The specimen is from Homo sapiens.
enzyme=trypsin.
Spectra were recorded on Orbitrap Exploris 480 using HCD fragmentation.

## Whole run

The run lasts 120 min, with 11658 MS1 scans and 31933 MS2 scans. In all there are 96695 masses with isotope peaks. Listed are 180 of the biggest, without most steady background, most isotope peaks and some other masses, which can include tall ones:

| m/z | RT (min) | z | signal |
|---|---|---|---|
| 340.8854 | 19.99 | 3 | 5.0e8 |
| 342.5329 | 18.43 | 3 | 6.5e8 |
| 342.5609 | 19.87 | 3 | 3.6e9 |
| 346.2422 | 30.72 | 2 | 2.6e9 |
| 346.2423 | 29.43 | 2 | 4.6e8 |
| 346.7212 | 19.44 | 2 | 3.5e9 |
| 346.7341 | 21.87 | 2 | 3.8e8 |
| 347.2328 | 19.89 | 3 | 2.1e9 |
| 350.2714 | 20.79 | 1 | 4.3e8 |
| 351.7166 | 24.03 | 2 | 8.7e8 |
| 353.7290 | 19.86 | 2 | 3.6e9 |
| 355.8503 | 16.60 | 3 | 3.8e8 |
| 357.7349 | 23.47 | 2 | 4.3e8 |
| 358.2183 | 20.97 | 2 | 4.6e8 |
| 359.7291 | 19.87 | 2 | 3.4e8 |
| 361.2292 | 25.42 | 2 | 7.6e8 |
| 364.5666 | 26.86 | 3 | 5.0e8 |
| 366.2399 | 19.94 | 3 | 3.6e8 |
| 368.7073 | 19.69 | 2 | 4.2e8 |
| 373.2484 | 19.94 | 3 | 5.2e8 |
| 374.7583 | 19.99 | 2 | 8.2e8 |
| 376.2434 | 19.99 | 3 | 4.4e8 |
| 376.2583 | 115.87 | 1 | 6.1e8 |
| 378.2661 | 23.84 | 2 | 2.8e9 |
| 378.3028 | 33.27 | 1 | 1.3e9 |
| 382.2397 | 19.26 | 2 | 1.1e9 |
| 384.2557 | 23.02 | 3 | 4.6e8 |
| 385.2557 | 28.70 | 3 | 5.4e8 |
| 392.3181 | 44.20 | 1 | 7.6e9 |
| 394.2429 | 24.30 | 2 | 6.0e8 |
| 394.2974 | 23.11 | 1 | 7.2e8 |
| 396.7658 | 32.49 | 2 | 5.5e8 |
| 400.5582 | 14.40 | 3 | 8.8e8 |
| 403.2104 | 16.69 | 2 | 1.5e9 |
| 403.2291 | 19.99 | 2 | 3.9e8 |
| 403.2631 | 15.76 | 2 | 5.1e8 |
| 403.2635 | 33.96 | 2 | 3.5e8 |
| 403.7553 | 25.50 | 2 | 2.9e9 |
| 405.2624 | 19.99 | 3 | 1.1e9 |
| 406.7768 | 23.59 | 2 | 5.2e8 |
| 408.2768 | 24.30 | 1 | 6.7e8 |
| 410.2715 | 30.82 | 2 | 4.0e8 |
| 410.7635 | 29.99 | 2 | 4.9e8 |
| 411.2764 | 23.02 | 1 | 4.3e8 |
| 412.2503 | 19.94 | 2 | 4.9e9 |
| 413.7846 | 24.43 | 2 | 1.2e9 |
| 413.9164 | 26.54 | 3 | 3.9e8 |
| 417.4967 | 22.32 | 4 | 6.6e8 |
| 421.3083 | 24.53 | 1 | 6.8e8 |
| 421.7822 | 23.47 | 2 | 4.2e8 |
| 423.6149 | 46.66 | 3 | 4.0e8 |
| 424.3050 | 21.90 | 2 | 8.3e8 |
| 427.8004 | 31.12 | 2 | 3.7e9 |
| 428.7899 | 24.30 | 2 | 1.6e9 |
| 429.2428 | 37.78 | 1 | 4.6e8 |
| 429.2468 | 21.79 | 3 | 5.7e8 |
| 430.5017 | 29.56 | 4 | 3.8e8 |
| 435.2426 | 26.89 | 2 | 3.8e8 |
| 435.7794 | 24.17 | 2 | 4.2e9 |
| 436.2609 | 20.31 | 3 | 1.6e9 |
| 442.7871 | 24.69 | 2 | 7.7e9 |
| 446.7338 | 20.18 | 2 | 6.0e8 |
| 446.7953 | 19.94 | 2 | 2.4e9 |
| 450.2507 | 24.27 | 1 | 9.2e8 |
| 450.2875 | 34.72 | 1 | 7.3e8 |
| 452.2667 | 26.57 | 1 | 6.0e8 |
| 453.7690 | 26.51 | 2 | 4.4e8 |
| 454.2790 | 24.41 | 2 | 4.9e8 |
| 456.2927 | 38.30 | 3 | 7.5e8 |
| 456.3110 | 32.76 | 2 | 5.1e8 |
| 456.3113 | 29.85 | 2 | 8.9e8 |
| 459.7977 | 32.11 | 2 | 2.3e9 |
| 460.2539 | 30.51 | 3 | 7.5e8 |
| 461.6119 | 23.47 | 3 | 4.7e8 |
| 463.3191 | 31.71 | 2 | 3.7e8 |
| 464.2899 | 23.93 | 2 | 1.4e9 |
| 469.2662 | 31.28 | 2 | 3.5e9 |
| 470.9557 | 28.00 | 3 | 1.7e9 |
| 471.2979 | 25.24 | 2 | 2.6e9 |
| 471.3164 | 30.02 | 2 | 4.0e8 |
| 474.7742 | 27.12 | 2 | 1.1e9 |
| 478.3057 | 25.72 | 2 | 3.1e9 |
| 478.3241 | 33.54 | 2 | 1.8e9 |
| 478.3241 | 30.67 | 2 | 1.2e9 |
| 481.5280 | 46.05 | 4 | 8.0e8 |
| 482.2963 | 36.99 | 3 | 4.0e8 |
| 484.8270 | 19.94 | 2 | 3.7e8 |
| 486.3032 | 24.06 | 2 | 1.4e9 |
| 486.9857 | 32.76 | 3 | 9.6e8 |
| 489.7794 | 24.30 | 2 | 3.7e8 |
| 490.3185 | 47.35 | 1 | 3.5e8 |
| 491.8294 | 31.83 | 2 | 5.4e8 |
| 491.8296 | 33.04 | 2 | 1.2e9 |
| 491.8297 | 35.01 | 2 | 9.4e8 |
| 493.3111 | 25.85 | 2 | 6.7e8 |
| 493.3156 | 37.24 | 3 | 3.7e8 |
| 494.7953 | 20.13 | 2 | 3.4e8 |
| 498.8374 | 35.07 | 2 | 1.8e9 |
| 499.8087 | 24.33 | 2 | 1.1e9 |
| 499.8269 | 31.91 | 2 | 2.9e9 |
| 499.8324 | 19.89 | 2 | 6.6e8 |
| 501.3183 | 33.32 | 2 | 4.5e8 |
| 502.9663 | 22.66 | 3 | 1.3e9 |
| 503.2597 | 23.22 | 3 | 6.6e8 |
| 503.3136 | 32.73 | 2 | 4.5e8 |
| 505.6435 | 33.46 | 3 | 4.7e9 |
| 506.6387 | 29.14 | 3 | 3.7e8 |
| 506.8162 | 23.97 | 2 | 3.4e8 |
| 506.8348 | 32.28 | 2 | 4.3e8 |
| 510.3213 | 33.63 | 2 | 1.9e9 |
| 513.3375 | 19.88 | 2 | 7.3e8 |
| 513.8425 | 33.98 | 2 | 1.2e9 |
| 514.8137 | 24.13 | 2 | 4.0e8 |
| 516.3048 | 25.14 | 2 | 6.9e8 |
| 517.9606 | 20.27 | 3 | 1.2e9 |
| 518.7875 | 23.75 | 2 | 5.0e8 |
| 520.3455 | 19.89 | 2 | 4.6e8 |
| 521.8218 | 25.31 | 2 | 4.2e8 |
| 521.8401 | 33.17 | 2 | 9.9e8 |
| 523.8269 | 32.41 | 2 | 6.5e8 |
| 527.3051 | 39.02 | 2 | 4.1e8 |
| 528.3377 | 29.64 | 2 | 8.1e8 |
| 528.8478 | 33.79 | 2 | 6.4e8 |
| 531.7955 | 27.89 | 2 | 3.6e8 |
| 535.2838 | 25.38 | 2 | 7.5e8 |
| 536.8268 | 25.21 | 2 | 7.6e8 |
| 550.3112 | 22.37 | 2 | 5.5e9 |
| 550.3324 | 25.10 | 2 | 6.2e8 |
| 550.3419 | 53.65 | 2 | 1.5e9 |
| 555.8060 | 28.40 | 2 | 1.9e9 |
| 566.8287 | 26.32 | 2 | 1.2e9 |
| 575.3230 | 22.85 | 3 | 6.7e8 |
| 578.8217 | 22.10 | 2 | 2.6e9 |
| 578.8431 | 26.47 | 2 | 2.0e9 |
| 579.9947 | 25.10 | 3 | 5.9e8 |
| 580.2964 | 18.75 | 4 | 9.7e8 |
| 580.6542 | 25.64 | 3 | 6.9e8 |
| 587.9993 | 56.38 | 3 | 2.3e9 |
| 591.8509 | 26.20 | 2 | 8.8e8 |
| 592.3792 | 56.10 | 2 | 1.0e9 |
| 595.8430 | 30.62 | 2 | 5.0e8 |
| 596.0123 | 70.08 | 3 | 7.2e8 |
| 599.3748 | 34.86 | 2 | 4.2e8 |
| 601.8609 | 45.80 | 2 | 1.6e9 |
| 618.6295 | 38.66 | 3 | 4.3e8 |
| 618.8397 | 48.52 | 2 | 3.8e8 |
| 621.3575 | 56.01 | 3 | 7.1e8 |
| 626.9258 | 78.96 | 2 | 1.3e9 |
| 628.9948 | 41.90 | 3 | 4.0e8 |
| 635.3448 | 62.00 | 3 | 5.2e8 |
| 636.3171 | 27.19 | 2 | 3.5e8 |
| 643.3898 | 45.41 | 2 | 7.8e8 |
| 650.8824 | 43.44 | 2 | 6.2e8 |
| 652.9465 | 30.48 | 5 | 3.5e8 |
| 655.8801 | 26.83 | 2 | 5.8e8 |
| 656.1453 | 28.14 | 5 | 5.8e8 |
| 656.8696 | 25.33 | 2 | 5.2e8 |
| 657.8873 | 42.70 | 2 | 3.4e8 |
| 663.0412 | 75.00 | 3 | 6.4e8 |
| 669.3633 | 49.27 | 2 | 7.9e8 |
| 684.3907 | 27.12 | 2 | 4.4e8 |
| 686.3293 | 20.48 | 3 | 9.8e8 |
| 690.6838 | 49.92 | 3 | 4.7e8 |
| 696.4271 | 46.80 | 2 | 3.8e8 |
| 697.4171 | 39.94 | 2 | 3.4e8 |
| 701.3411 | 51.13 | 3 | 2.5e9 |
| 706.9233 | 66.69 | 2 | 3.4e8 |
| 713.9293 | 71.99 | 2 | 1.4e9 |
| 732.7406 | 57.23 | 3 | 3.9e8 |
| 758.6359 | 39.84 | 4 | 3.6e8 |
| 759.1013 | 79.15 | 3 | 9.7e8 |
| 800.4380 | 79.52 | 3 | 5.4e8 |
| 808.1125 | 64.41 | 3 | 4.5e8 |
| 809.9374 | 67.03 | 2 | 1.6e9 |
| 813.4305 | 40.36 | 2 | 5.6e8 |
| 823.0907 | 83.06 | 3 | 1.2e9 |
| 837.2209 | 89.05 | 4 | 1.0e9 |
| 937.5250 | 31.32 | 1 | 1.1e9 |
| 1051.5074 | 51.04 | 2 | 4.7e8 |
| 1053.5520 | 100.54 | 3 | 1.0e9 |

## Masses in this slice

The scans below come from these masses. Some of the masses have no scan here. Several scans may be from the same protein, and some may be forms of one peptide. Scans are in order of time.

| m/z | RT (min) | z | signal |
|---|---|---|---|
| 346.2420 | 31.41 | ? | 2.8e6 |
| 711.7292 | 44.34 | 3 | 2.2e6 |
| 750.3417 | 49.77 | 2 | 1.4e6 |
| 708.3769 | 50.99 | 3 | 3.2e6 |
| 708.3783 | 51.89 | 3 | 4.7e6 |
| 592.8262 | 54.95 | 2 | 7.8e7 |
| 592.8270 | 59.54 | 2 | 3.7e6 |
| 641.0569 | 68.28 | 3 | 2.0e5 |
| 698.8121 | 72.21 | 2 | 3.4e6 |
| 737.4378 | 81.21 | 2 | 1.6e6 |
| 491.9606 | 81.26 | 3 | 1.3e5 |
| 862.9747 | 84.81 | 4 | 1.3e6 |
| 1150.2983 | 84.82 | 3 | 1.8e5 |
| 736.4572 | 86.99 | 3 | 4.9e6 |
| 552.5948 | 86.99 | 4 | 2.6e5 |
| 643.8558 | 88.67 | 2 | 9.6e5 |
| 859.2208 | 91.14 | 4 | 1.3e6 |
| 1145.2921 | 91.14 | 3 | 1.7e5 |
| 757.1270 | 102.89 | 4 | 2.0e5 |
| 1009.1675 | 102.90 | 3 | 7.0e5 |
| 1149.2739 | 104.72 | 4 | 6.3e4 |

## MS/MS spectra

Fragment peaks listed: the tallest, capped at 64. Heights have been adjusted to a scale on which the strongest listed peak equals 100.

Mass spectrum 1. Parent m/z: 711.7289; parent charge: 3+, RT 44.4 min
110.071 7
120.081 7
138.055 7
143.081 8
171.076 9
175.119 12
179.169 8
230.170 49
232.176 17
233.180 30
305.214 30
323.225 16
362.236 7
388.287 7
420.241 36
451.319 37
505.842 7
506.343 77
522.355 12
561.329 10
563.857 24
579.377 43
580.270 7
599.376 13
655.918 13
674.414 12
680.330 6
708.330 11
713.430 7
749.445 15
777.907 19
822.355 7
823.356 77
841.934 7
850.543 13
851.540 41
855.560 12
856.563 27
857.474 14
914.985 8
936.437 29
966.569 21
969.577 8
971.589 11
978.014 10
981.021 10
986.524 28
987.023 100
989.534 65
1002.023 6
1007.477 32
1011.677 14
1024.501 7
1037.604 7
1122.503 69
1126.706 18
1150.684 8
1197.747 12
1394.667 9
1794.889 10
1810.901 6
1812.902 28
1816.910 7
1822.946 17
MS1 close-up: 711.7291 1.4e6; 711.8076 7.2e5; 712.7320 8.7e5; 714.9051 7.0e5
Hits:
1. [TMTpro]-DC[Carbamidomethyl]QDIAN[Deamidated]K[TMTpro]GAK[TMTpro] (confidence 99%)
From: Fibrinogen gamma chain (FGG, P02679)
Annotated peaks: 451.319 (y1 +K[TMTpro]) | 522.355 (y2 +A) | 579.377 (y3 +G) | 1011.677 (y4 +K[TMTpro]) | 506.343 (y4²⁺) | 1126.706 (y5 +N[Deamidated]) | 563.857 (y5²⁺) | 1197.747 (y6 +A) | 599.376 (y6²⁺) | 655.918 (y7²⁺ +I) | 713.430 (y8²⁺ +D) | 857.474 (y10²⁺ +C[Carbamidomethyl]Q) | 420.241 (b1 +[TMTpro]-D) | 580.270 (b2 +C[Carbamidomethyl]) | 708.330 (b3 +Q) | 823.356 (b4 +D) | 936.437 (b5 +I) | 1007.477 (b6 +A) | 1122.503 (b7 +N[Deamidated]) | 777.907 (b8²⁺ +K[TMTpro]) | 841.934 (b10²⁺ +GA) | 680.330 (a3) | 305.214 (cleaved tag)

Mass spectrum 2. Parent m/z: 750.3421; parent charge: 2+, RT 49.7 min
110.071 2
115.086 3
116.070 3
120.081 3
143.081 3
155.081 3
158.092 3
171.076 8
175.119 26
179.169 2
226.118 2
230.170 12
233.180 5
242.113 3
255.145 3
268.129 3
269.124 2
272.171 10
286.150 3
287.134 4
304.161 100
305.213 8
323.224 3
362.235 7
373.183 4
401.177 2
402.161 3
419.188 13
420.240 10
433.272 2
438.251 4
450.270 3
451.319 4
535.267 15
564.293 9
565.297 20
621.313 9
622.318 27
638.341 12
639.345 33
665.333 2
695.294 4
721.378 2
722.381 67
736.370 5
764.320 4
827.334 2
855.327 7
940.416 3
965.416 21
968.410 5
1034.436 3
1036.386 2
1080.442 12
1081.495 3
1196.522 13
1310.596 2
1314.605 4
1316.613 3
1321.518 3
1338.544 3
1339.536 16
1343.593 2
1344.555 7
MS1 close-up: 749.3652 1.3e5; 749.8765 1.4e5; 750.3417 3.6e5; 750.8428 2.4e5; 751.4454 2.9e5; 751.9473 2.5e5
Hits:
1. [TMTpro]-DN[Deamidated]C[Carbamidomethyl]C[Carbamidomethyl]ILDER (confidence 99%)
From: Fibrinogen gamma chain (FGG, P02679)
Annotated peaks: 175.119 (y1 +R) | 304.161 (y2 +E) | 419.188 (y3 +D) | 965.416 (y7) | 1080.442 (y8 +N[Deamidated]) | 420.240 (b1 +[TMTpro]-D) | 535.267 (b2 +N[Deamidated]) | 695.294 (b3 +C[Carbamidomethyl]) | 855.327 (b4 +C[Carbamidomethyl]) | 968.410 (b5 +I) | 1081.495 (b6 +L) | 1196.522 (b7 +D) | 158.092 (y1-NH3) | 286.150 (y2-H2O) | 287.134 (y2-NH3) | 401.177 (y3-H2O) | 402.161 (y3-NH3) | 827.334 (a4) | 940.416 (a5) | 305.213 (cleaved tag)

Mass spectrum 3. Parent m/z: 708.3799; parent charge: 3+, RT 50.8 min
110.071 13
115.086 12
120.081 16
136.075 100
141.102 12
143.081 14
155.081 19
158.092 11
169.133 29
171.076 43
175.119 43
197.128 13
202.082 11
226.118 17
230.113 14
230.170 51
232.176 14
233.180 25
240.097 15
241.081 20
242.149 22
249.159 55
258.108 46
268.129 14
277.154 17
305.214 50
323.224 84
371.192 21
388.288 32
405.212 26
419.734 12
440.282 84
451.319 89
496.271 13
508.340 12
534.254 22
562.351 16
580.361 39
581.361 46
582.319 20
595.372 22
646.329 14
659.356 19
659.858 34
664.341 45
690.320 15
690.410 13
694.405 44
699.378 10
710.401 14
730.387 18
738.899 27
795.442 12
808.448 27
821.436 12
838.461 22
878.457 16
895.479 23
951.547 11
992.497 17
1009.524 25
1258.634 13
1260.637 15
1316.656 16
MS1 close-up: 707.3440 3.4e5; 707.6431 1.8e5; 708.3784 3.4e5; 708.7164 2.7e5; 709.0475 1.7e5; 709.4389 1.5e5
Hits:
1. [TMTpro]-YLQEIYNSNNQ[Deamidated]K[TMTpro] (confidence 95%)
From: Fibrinogen gamma chain (FGG, P02679)
Annotated peaks: 451.319 (y1 +K[TMTpro]) | 580.361 (y2 +Q[Deamidated]) | 694.405 (y3 +N) | 808.448 (y4 +N) | 895.479 (y5 +S) | 1009.524 (y6 +N) | 581.361 (b2 +[TMTpro]-YL) | 838.461 (b4 +QE) | 951.547 (b5 +I) | 562.351 (y2-H2O) | 878.457 (y5-NH3) | 992.497 (y6-NH3) | 821.436 (b4-NH3) | 440.282 (a1) | 371.192 (LQE internal) | 534.254 (QEIY internal) | 136.075 (imm(Y)) | 305.214 (cleaved tag)

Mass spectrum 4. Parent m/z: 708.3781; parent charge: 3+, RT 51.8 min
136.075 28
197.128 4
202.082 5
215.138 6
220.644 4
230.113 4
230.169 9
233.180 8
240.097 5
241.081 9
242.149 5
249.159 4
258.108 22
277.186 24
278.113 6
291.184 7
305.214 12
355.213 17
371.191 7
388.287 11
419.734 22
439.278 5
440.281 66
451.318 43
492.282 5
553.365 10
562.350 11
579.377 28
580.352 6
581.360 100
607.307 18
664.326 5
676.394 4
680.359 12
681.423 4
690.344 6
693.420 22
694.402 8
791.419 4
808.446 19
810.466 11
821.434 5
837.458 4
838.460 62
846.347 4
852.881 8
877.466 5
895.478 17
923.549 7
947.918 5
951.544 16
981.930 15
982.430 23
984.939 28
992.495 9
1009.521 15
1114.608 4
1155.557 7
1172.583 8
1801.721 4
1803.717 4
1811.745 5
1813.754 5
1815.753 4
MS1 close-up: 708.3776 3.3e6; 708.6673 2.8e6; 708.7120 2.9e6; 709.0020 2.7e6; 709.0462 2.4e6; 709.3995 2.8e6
Same precursor as scan 3. A modification may sit on another residue here, which would move the fragments between the two sites. Recurring here: that scan's b2, b4, b5, y1, y4, y5 and y6.
Hits:
1. [TMTpro]-YLQEIYNSN[Deamidated]NQK[TMTpro] (confidence 90%)
2. [TMTpro]-YLQEIYNSNN[Deamidated]QK[TMTpro] (confidence 10%)
Too few site-determining ions to place the modification firmly.
From: Fibrinogen gamma chain (FGG, P02679)
Annotated peaks (best match): 451.318 (y1 +K[TMTpro]) | 579.377 (y2 +Q) | 693.420 (y3 +N) | 808.446 (y4 +N[Deamidated]) | 895.478 (y5 +S) | 1009.521 (y6 +N) | 1172.583 (y7 +Y) | 581.360 (b2 +[TMTpro]-YL) | 838.460 (b4 +QE) | 951.544 (b5 +I) | 1114.608 (b6 +Y) | 562.350 (y2-NH3) | 676.394 (y3-NH3) | 791.419 (y4-NH3) | 877.466 (y5-H2O) | 992.495 (y6-NH3) | 1155.557 (y7-NH3) | 821.434 (b4-NH3) | 440.281 (a1) | 553.365 (a2) | 681.423 (a3) | 810.466 (a4) | 923.549 (a5) | 202.082 (NS internal) | 230.113 (QE-CO internal) | 240.097 (QE-H2O internal) | 242.149 (LQ internal) | 258.108 (QE internal) | 278.113 (YN internal) | 371.191 (LQE internal) | 136.075 (imm(Y)) | 305.214 (cleaved tag)

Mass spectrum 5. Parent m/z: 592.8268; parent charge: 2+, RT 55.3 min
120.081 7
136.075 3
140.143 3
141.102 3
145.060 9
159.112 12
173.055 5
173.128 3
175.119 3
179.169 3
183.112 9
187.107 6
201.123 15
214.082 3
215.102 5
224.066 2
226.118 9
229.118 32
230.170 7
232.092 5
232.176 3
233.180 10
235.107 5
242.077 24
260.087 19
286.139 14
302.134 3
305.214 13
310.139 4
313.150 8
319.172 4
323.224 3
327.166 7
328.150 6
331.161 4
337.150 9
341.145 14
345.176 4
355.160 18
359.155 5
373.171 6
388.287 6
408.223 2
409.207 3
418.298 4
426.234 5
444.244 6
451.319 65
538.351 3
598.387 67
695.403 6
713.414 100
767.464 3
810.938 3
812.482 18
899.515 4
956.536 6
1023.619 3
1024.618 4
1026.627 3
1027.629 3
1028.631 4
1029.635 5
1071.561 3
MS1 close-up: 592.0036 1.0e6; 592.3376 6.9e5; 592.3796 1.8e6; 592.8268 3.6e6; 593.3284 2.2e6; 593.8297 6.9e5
Hits:
1. LDGSVDFK[TMTpro] (confidence 99%)
From: Fibrinogen gamma chain (FGG, P02679)
Annotated peaks: 451.319 (y1 +K[TMTpro]) | 598.387 (y2 +F) | 713.414 (y3 +D) | 812.482 (y4 +V) | 899.515 (y5 +S) | 956.536 (y6 +G) | 1071.561 (y7 +D) | 229.118 (b2 +LD) | 286.139 (b3 +G) | 373.171 (b4 +S) | 695.403 (y3-H2O) | 355.160 (b4-H2O) | 201.123 (a2) | 345.176 (a4) | 145.060 (GS internal) | 159.112 (SV-CO internal) | 173.055 (DG internal) | 187.107 (SV internal) | 215.102 (VD internal) | 242.077 (DGS-H2O internal) | 260.087 (DGS internal) | 302.134 (SVD internal) | 359.155 (DGSV internal) | 120.081 (imm(F)) | 305.214 (cleaved tag)

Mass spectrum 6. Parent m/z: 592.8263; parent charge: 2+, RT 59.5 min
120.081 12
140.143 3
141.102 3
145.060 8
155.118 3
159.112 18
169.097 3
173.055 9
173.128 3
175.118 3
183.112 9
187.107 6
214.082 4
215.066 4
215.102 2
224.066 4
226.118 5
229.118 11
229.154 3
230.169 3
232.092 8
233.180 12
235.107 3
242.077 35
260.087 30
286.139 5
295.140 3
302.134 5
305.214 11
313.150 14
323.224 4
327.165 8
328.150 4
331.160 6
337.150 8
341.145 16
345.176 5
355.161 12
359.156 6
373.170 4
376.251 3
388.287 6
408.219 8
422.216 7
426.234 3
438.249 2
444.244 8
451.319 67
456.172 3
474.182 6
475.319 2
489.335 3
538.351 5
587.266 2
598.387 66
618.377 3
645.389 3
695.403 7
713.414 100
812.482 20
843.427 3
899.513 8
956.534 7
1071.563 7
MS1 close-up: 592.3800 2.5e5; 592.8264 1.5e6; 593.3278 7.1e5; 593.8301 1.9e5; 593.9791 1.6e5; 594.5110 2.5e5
Same precursor as scan 5, but 4 min later. The peaks in common include that scan's b4, y1, y2, y3, y4, y5, y6 and y7.
Hits:
1. LDGSVDFK[TMTpro] (confidence 99%)
From: Fibrinogen gamma chain (FGG, P02679)
Annotated peaks: 451.319 (y1 +K[TMTpro]) | 598.387 (y2 +F) | 713.414 (y3 +D) | 812.482 (y4 +V) | 899.513 (y5 +S) | 956.534 (y6 +G) | 1071.563 (y7 +D) | 229.118 (b2 +LD) | 286.139 (b3 +G) | 373.170 (b4 +S) | 587.266 (b6 +VD) | 695.403 (y3-H2O) | 355.161 (b4-H2O) | 345.176 (a4) | 145.060 (GS internal) | 159.112 (SV-CO internal) | 169.097 (SV-H2O internal) | 173.055 (DG internal) | 187.107 (SV internal) | 215.102 (VD internal) | 242.077 (DGS-H2O internal) | 260.087 (DGS internal) | 302.134 (SVD internal) | 359.156 (DGSV internal) | 120.081 (imm(F)) | 305.214 (cleaved tag)

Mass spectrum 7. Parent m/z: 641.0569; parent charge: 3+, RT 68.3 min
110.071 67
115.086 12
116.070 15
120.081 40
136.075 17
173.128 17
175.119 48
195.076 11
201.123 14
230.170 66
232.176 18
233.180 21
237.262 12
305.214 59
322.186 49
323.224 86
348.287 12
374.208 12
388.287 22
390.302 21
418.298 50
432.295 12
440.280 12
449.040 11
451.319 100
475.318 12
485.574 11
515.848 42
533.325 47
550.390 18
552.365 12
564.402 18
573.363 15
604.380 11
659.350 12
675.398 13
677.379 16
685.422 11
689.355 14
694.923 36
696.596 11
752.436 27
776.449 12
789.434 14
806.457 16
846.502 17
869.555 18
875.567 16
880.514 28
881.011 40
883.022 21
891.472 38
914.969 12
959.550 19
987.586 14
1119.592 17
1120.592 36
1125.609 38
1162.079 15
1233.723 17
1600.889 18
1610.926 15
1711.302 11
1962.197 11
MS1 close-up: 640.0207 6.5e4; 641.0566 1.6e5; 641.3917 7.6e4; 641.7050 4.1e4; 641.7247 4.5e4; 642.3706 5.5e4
Hits:
1. [TMTpro]-LDGSVDFK[TMTpro]K[TMTpro] (confidence 99%)
From: Fibrinogen gamma chain (FGG, P02679)
Annotated peaks: 451.319 (y1 +K[TMTpro]) | 515.848 (y3²⁺ +FK[TMTpro]) | 573.363 (y4²⁺ +D) | 694.923 (y7²⁺ +GSV) | 752.436 (y8²⁺ +D) | 418.298 (b1 +[TMTpro]-L) | 533.325 (b2 +D) | 677.379 (b4 +GS) | 776.449 (b5 +V) | 891.472 (b6 +D) | 390.302 (a1) | 120.081 (imm(F)) | 305.214 (cleaved tag)

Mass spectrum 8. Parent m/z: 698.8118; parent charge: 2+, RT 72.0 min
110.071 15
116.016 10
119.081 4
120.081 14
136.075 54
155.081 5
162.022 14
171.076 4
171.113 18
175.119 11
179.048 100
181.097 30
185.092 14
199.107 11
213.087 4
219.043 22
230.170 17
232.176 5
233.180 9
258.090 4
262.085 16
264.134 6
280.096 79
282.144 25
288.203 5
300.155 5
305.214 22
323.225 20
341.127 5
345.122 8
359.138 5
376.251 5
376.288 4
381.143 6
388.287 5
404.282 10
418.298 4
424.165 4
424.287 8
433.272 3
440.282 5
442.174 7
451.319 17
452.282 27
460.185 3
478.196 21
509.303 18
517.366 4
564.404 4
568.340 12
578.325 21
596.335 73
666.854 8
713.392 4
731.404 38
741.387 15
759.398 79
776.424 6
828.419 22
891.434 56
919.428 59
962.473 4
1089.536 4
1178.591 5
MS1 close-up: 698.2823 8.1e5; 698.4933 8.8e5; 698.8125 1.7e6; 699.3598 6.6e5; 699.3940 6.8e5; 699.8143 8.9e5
Hits:
1. [TMTpro]-FGSYC[Carbamidomethyl]PTTC[Carbamidomethyl] (confidence 99%)
From: Fibrinogen gamma chain (FGG, P02679)
Annotated peaks: 179.048 (y1 +C[Carbamidomethyl]) | 280.096 (y2 +T) | 381.143 (y3 +T) | 478.196 (y4 +P) | 452.282 (b1 +[TMTpro]-F) | 509.303 (b2 +G) | 596.335 (b3 +S) | 759.398 (b4 +Y) | 919.428 (b5 +C[Carbamidomethyl]) | 262.085 (y2-H2O) | 460.185 (y4-H2O) | 578.325 (b3-H2O) | 741.387 (b4-H2O) | 424.287 (a1) | 568.340 (a3) | 731.404 (a4) | 891.434 (a5) | 171.113 (PT-CO internal) | 181.097 (PT-H2O internal) | 199.107 (PT internal) | 258.090 (C[Carbamidomethyl]P internal) | 282.144 (PTT-H2O internal) | 300.155 (PTT internal) | 341.127 (C[Carbamidomethyl]PT-H2O internal) | 359.138 (C[Carbamidomethyl]PT internal) | 120.081 (imm(F)) | 136.075 (imm(Y)) | 305.214 (cleaved tag)

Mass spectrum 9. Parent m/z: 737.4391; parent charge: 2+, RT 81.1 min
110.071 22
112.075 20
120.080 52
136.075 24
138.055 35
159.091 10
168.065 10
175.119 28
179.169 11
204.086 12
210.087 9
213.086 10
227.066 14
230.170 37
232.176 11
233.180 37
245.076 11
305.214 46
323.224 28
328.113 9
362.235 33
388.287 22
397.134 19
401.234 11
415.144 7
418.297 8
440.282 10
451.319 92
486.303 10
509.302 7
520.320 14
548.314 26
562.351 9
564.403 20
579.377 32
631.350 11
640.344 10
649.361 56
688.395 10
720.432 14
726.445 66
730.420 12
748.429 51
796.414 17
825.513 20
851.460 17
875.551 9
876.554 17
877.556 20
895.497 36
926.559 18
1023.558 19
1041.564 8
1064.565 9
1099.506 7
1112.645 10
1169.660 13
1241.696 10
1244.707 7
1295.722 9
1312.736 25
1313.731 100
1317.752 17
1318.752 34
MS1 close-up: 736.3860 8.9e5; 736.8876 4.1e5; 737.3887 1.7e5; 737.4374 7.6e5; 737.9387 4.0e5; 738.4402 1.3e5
Hits:
1. [TMTpro]-GWTVFQK[TMTpro] (confidence 99%)
From: Fibrinogen gamma chain (FGG, P02679)
Annotated peaks: 451.319 (y1 +K[TMTpro]) | 579.377 (y2 +Q) | 726.445 (y3 +F) | 825.513 (y4 +V) | 926.559 (y5 +T) | 1112.645 (y6 +W) | 362.235 (b1 +[TMTpro]-G) | 548.314 (b2 +W) | 649.361 (b3 +T) | 748.429 (b4 +V) | 895.497 (b5 +F) | 1023.558 (b6 +Q) | 562.351 (y2-NH3) | 631.350 (b3-H2O) | 730.420 (b4-H2O) | 520.320 (a2) | 720.432 (a4) | 120.080 (imm(F)) | 159.091 (imm(W)) | 305.214 (cleaved tag)

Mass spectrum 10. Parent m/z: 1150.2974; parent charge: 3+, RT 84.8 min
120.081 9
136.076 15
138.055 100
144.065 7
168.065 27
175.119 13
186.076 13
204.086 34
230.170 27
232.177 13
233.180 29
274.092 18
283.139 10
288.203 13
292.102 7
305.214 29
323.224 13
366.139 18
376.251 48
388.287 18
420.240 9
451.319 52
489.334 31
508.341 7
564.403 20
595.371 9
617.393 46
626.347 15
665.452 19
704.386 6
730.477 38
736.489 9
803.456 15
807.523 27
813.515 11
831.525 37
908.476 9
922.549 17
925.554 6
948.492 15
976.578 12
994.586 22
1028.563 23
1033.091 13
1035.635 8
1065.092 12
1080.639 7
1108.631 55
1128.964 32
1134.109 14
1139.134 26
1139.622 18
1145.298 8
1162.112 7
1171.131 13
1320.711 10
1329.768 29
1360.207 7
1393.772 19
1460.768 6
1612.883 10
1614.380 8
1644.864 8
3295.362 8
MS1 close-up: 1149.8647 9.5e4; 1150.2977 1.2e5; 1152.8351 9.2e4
Hits:
1. [TMTpro]-AIQLTYNPDESSK[TMTpro]PNM[Oxidation]IDAATLK[TMTpro] (confidence 99%)
From: Fibrinogen gamma chain (FGG, P02679)
Annotated peaks: 451.319 (y1 +K[TMTpro]) | 564.403 (y2 +L) | 665.452 (y3 +T) | 736.489 (y4 +A) | 807.523 (y5 +A) | 922.549 (y6 +D) | 1035.635 (y7 +I) | 1393.772 (y10 +PNM[Oxidation]) | 1065.092 (y14²⁺) | 1171.131 (y16²⁺ +PD) | 1360.207 (y19²⁺ +TYN) | 376.251 (b1 +[TMTpro]-A) | 489.334 (b2 +I) | 617.393 (b3 +Q) | 730.477 (b4 +L) | 831.525 (b5 +T) | 994.586 (b6 +Y) | 1108.631 (b7 +N) | 1320.711 (b9 +PD) | 1028.563 (b13²⁺) | 1134.109 (b15²⁺ +PN) | 1329.768 (y10-CH4SO) | 1033.091 (y14-CH4SO²⁺) | 1139.134 (y16-CH4SO²⁺) | 813.515 (b5-H2O) | 976.578 (b6-H2O) | 1080.639 (a7) | 1128.964 (prec-CH4SO³⁺) | 948.492 (PDESSK[TMTpro] internal) | 136.076 (imm(Y)) | 305.214 (cleaved tag)

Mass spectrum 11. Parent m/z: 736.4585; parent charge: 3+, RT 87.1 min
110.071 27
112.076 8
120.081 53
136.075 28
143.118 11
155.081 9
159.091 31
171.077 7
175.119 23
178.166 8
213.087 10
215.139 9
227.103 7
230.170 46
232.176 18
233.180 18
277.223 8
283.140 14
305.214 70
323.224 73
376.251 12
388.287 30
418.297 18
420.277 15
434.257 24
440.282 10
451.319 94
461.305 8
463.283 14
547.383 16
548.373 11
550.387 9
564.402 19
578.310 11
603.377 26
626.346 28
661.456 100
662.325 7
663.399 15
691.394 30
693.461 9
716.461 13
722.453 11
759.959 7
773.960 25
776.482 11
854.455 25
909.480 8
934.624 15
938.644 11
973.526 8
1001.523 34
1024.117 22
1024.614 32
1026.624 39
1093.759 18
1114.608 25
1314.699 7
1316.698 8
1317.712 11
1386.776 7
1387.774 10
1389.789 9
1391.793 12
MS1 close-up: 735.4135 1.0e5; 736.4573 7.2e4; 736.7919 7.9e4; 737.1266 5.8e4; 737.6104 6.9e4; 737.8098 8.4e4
Hits:
1. [TMTpro]-Q[Deamidated]SGLYFIK[TMTpro]PLK[TMTpro] (confidence 99%)
From: Fibrinogen gamma chain (FGG, P02679)
Annotated peaks: 451.319 (y1 +K[TMTpro]) | 564.402 (y2 +L) | 661.456 (y3 +P) | 1093.759 (y4 +K[TMTpro]) | 547.383 (y4²⁺) | 434.257 (b1 +[TMTpro]-Q[Deamidated]) | 578.310 (b3 +SG) | 691.394 (b4 +L) | 854.455 (b5 +Y) | 1001.523 (b6 +F) | 1114.608 (b7 +I) | 773.960 (b8²⁺ +K[TMTpro]) | 663.399 (a4) | 973.526 (a6) | 693.461 (FIK[TMTpro] internal) | 120.081 (imm(F)) | 136.075 (imm(Y)) | 305.214 (cleaved tag)

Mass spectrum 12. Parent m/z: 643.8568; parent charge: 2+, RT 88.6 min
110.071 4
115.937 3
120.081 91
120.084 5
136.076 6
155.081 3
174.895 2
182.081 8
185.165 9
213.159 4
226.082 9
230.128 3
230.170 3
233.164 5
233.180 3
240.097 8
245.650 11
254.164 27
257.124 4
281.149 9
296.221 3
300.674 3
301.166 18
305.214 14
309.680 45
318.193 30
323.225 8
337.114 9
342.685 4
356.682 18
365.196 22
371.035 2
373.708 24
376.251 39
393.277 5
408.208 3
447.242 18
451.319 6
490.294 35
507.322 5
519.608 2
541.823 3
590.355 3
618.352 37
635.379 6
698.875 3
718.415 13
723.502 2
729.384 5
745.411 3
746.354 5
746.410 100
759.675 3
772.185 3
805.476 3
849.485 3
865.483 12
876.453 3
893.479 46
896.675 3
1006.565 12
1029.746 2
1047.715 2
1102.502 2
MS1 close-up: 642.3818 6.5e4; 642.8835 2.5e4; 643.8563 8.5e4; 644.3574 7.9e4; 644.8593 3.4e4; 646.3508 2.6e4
Hits:
1. [TMTpro]-ANQQFLVY (confidence 99%)
From: Fibrinogen gamma chain (FGG, P02679)
Annotated peaks: 182.081 (y1 +Y) | 281.149 (y2 +V) | 376.251 (b1 +[TMTpro]-A) | 490.294 (b2 +N) | 618.352 (b3 +Q) | 746.410 (b4 +Q) | 893.479 (b5 +F) | 1006.565 (b6 +L) | 729.384 (b4-NH3) | 876.453 (b5-NH3) | 590.355 (a3) | 718.415 (a4) | 865.483 (a5) | 185.165 (LV-CO internal) | 213.159 (LV internal) | 257.124 (QQ internal) | 120.081 (imm(F)) | 136.076 (imm(Y)) | 305.214 (cleaved tag)

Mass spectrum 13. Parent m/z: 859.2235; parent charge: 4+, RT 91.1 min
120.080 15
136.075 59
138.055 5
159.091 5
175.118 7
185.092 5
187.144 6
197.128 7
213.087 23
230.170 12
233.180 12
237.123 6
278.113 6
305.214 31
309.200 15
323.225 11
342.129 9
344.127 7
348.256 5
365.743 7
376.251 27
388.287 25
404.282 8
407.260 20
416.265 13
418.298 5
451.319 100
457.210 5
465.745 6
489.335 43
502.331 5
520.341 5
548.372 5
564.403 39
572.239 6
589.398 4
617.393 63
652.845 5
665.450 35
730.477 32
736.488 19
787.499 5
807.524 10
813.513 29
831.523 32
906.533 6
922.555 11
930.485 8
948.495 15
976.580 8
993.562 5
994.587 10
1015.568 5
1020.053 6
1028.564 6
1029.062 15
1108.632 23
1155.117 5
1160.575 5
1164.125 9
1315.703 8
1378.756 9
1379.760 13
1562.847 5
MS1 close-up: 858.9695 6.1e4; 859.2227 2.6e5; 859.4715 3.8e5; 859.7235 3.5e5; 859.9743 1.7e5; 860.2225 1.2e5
Against scan 10, the neutral mass is about 15.01 Da lighter. Shared peaks include scan 10's b7, b13²⁺, y1, y2, y3, y4, y5 and y6. Moved by the same mass: that scan's y10 to 1378.756.
Hits:
1. [TMTpro]-AIQLTYNPDESSK[TMTpro]PN[Deamidated]MIDAATLK[TMTpro] (confidence 85%)
2. [TMTpro]-AIQLTYNPDESSK[TMTpro]PNMIDAATLK[TMTpro] with an M+1 precursor (confidence 5%)
Either deamidation, or the instrument picked a heavier isotope.
From: Fibrinogen gamma chain (FGG, P02679)
Annotated peaks (best match): 451.319 (y1 +K[TMTpro]) | 564.403 (y2 +L) | 665.450 (y3 +T) | 736.488 (y4 +A) | 807.524 (y5 +A) | 922.555 (y6 +D) | 1378.756 (y10) | 376.251 (b1 +[TMTpro]-A) | 489.335 (b2 +I) | 617.393 (b3 +Q) | 730.477 (b4 +L) | 831.523 (b5 +T) | 994.587 (b6 +Y) | 1108.632 (b7 +N) | 1028.564 (b13²⁺) | 1155.117 (y16-NH3²⁺) | 813.513 (b5-H2O) | 976.580 (b6-H2O) | 1020.053 (b13-NH3²⁺) | 348.256 (a1) | 589.398 (a3) | 185.092 (PD-CO internal) | 213.087 (PD internal) | 278.113 (YN internal) | 342.129 (PDE internal) | 344.127 (PN[Deamidated]M internal) | 457.210 (PN[Deamidated]MI internal) | 502.331 (SK[TMTpro]-H2O internal) | 520.341 (SK[TMTpro] internal) | 572.239 (PN[Deamidated]MID internal) | 948.495 (PDESSK[TMTpro] internal) | 136.075 (imm(Y)) | 305.214 (cleaved tag) | 1379.760 (y10+i)

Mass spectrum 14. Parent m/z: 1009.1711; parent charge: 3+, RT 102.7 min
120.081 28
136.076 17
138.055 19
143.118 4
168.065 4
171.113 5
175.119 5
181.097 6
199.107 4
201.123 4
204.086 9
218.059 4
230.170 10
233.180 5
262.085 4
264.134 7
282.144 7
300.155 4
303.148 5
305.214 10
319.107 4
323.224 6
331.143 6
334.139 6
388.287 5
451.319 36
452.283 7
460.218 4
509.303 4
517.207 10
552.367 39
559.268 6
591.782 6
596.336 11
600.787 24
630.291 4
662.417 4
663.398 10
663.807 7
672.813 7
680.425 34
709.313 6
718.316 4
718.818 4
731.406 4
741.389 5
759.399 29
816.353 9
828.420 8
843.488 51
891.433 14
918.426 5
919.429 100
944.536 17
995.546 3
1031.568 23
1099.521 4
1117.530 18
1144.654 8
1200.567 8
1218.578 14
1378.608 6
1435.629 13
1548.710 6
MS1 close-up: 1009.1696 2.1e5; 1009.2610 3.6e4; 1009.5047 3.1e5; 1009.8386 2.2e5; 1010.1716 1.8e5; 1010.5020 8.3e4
Relative to scan 8, the neutral mass is about 1628.88 Da heavier. The peaks in common include scan 8's b1, b2, b3, b4 and b5.
Hits:
1. [TMTpro]-FGSYC[Carbamidomethyl]PTTC[Carbamidomethyl]GIADFLSTYQTK[TMTpro] (confidence 99%)
From: Fibrinogen gamma chain (FGG, P02679)
Annotated peaks: 451.319 (y1 +K[TMTpro]) | 552.367 (y2 +T) | 680.425 (y3 +Q) | 843.488 (y4 +Y) | 944.536 (y5 +T) | 1031.568 (y6 +S) | 1144.654 (y7 +L) | 452.283 (b1 +[TMTpro]-F) | 509.303 (b2 +G) | 596.336 (b3 +S) | 759.399 (b4 +Y) | 919.429 (b5 +C[Carbamidomethyl]) | 1117.530 (b7 +PT) | 1218.578 (b8 +T) | 1378.608 (b9 +C[Carbamidomethyl]) | 1435.629 (b10 +G) | 1548.710 (b11 +I) | 662.417 (y3-H2O) | 663.398 (y3-NH3) | 741.389 (b4-H2O) | 1099.521 (b7-H2O) | 1200.567 (b8-H2O) | 731.406 (a4) | 891.433 (a5) | 143.118 (GI-CO internal) | 171.113 (GI internal) | 181.097 (PT-H2O internal) | 199.107 (PT internal) | 201.123 (LS internal) | 218.059 (C[Carbamidomethyl]G internal) | 262.085 (TC[Carbamidomethyl] internal) | 282.144 (PTT-H2O internal) | 300.155 (PTT internal) | 319.107 (TC[Carbamidomethyl]G internal) | 331.143 (C[Carbamidomethyl]GI internal) | 334.139 (ADF internal) | 517.207 (PTTC[Carbamidomethyl]G internal) | 630.291 (PTTC[Carbamidomethyl]GI internal) | 120.081 (imm(F)) | 136.076 (imm(Y)) | 305.214 (cleaved tag)

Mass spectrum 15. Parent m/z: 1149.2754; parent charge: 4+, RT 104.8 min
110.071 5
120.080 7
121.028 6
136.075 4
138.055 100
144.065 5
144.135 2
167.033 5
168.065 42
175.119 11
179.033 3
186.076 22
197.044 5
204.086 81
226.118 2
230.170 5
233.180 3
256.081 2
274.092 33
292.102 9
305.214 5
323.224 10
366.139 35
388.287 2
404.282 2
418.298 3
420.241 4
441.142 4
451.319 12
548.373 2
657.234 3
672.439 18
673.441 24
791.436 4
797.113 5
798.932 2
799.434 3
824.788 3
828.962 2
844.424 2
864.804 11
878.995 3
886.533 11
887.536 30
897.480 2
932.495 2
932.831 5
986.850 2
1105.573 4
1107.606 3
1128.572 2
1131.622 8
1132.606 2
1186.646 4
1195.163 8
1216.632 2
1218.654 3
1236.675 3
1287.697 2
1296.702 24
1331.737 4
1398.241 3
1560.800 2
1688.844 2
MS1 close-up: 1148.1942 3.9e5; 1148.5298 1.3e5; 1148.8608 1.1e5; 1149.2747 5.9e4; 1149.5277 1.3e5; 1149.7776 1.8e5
Hits:
1. [TMTpro]-DLQSLEDILHQVEN[Glycan:HexNAc4Hex5NeuAc2]K[TMTpro] (confidence 90%)
From: Fibrinogen gamma chain (FGG, P02679)
Annotated peaks: 451.319 (y1 +K[TMTpro]) | 420.241 (b1 +[TMTpro]-D) | 1105.573 (b7) | 1218.654 (b8 +I) | 1331.737 (b9 +L) | 798.932 (b11²⁺ +HQ) | 138.055 (ox HexNAc fragment) | 144.065 (ox HexNAc fragment) | 168.065 (ox HexNAc-2H2O) | 186.076 (ox HexNAc-H2O) | 204.086 (ox HexNAc) | 274.092 (ox NeuAc-H2O) | 292.102 (ox NeuAc) | 366.139 (ox HexHexNAc) | 657.234 (ox HexHexNAcNeuAc) | 797.113 (Y0³⁺) | 864.804 (Y1³⁺) | 932.495 (Y2³⁺) | 1195.163 (Y0²⁺) | 1296.702 (Y1²⁺) | 1398.241 (Y2²⁺) | 110.071 (imm(H)) | 305.214 (cleaved tag) | 799.434 (b11²⁺+i) | 932.831 (Y2³⁺+i)

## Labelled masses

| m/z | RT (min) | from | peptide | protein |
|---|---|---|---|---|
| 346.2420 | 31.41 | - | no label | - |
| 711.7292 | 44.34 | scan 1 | [TMTpro]-DC[Carbamidomethyl]QDIAN[Deamidated]K[TMTpro]GAK[TMTpro] | FGG |
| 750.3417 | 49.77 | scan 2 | [TMTpro]-DN[Deamidated]C[Carbamidomethyl]C[Carbamidomethyl]ILDER | FGG |
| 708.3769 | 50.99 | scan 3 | [TMTpro]-YLQEIYNSNNQ[Deamidated]K[TMTpro] | FGG |
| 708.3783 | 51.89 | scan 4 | [TMTpro]-YLQEIYNSN[Deamidated]NQK[TMTpro] (site uncertain) | FGG |
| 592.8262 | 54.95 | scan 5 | LDGSVDFK[TMTpro] | FGG |
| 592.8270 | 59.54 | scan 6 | LDGSVDFK[TMTpro] | FGG |
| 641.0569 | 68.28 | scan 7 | [TMTpro]-LDGSVDFK[TMTpro]K[TMTpro] | FGG |
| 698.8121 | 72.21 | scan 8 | [TMTpro]-FGSYC[Carbamidomethyl]PTTC[Carbamidomethyl] | FGG |
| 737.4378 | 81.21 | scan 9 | [TMTpro]-GWTVFQK[TMTpro] | FGG |
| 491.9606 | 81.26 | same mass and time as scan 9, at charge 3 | [TMTpro]-GWTVFQK[TMTpro] | FGG |
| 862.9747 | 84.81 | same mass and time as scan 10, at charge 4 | [TMTpro]-AIQLTYNPDESSK[TMTpro]PNM[Oxidation]IDAATLK[TMTpro] | FGG |
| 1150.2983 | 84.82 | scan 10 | [TMTpro]-AIQLTYNPDESSK[TMTpro]PNM[Oxidation]IDAATLK[TMTpro] | FGG |
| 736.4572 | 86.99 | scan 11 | [TMTpro]-Q[Deamidated]SGLYFIK[TMTpro]PLK[TMTpro] | FGG |
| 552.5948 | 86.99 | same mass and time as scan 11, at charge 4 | [TMTpro]-Q[Deamidated]SGLYFIK[TMTpro]PLK[TMTpro] | FGG |
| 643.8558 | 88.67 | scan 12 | [TMTpro]-ANQQFLVY | FGG |
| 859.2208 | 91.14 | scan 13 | [TMTpro]-AIQLTYNPDESSK[TMTpro]PN[Deamidated]MIDAATLK[TMTpro] | FGG |
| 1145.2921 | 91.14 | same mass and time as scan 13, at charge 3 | [TMTpro]-AIQLTYNPDESSK[TMTpro]PN[Deamidated]MIDAATLK[TMTpro] | FGG |
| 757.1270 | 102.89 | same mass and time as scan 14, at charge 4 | [TMTpro]-FGSYC[Carbamidomethyl]PTTC[Carbamidomethyl]GIADFLSTYQTK[TMTpro] | FGG |
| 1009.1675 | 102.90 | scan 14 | [TMTpro]-FGSYC[Carbamidomethyl]PTTC[Carbamidomethyl]GIADFLSTYQTK[TMTpro] | FGG |
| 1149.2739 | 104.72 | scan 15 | [TMTpro]-DLQSLEDILHQVEN[Glycan:HexNAc4Hex5NeuAc2]K[TMTpro] | FGG |

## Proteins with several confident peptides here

- Scans 1, 2, 3, 4, 5, 6, 7, 8, 9, 10, 11, 12, 13, 14 and 15: 12 peptides of Fibrinogen gamma chain (FGG, P02679). These scans cover residues 32-61, 65-79, 89-111, 135-146, 178-207, 216-222 and 224-232 of its 453 residues.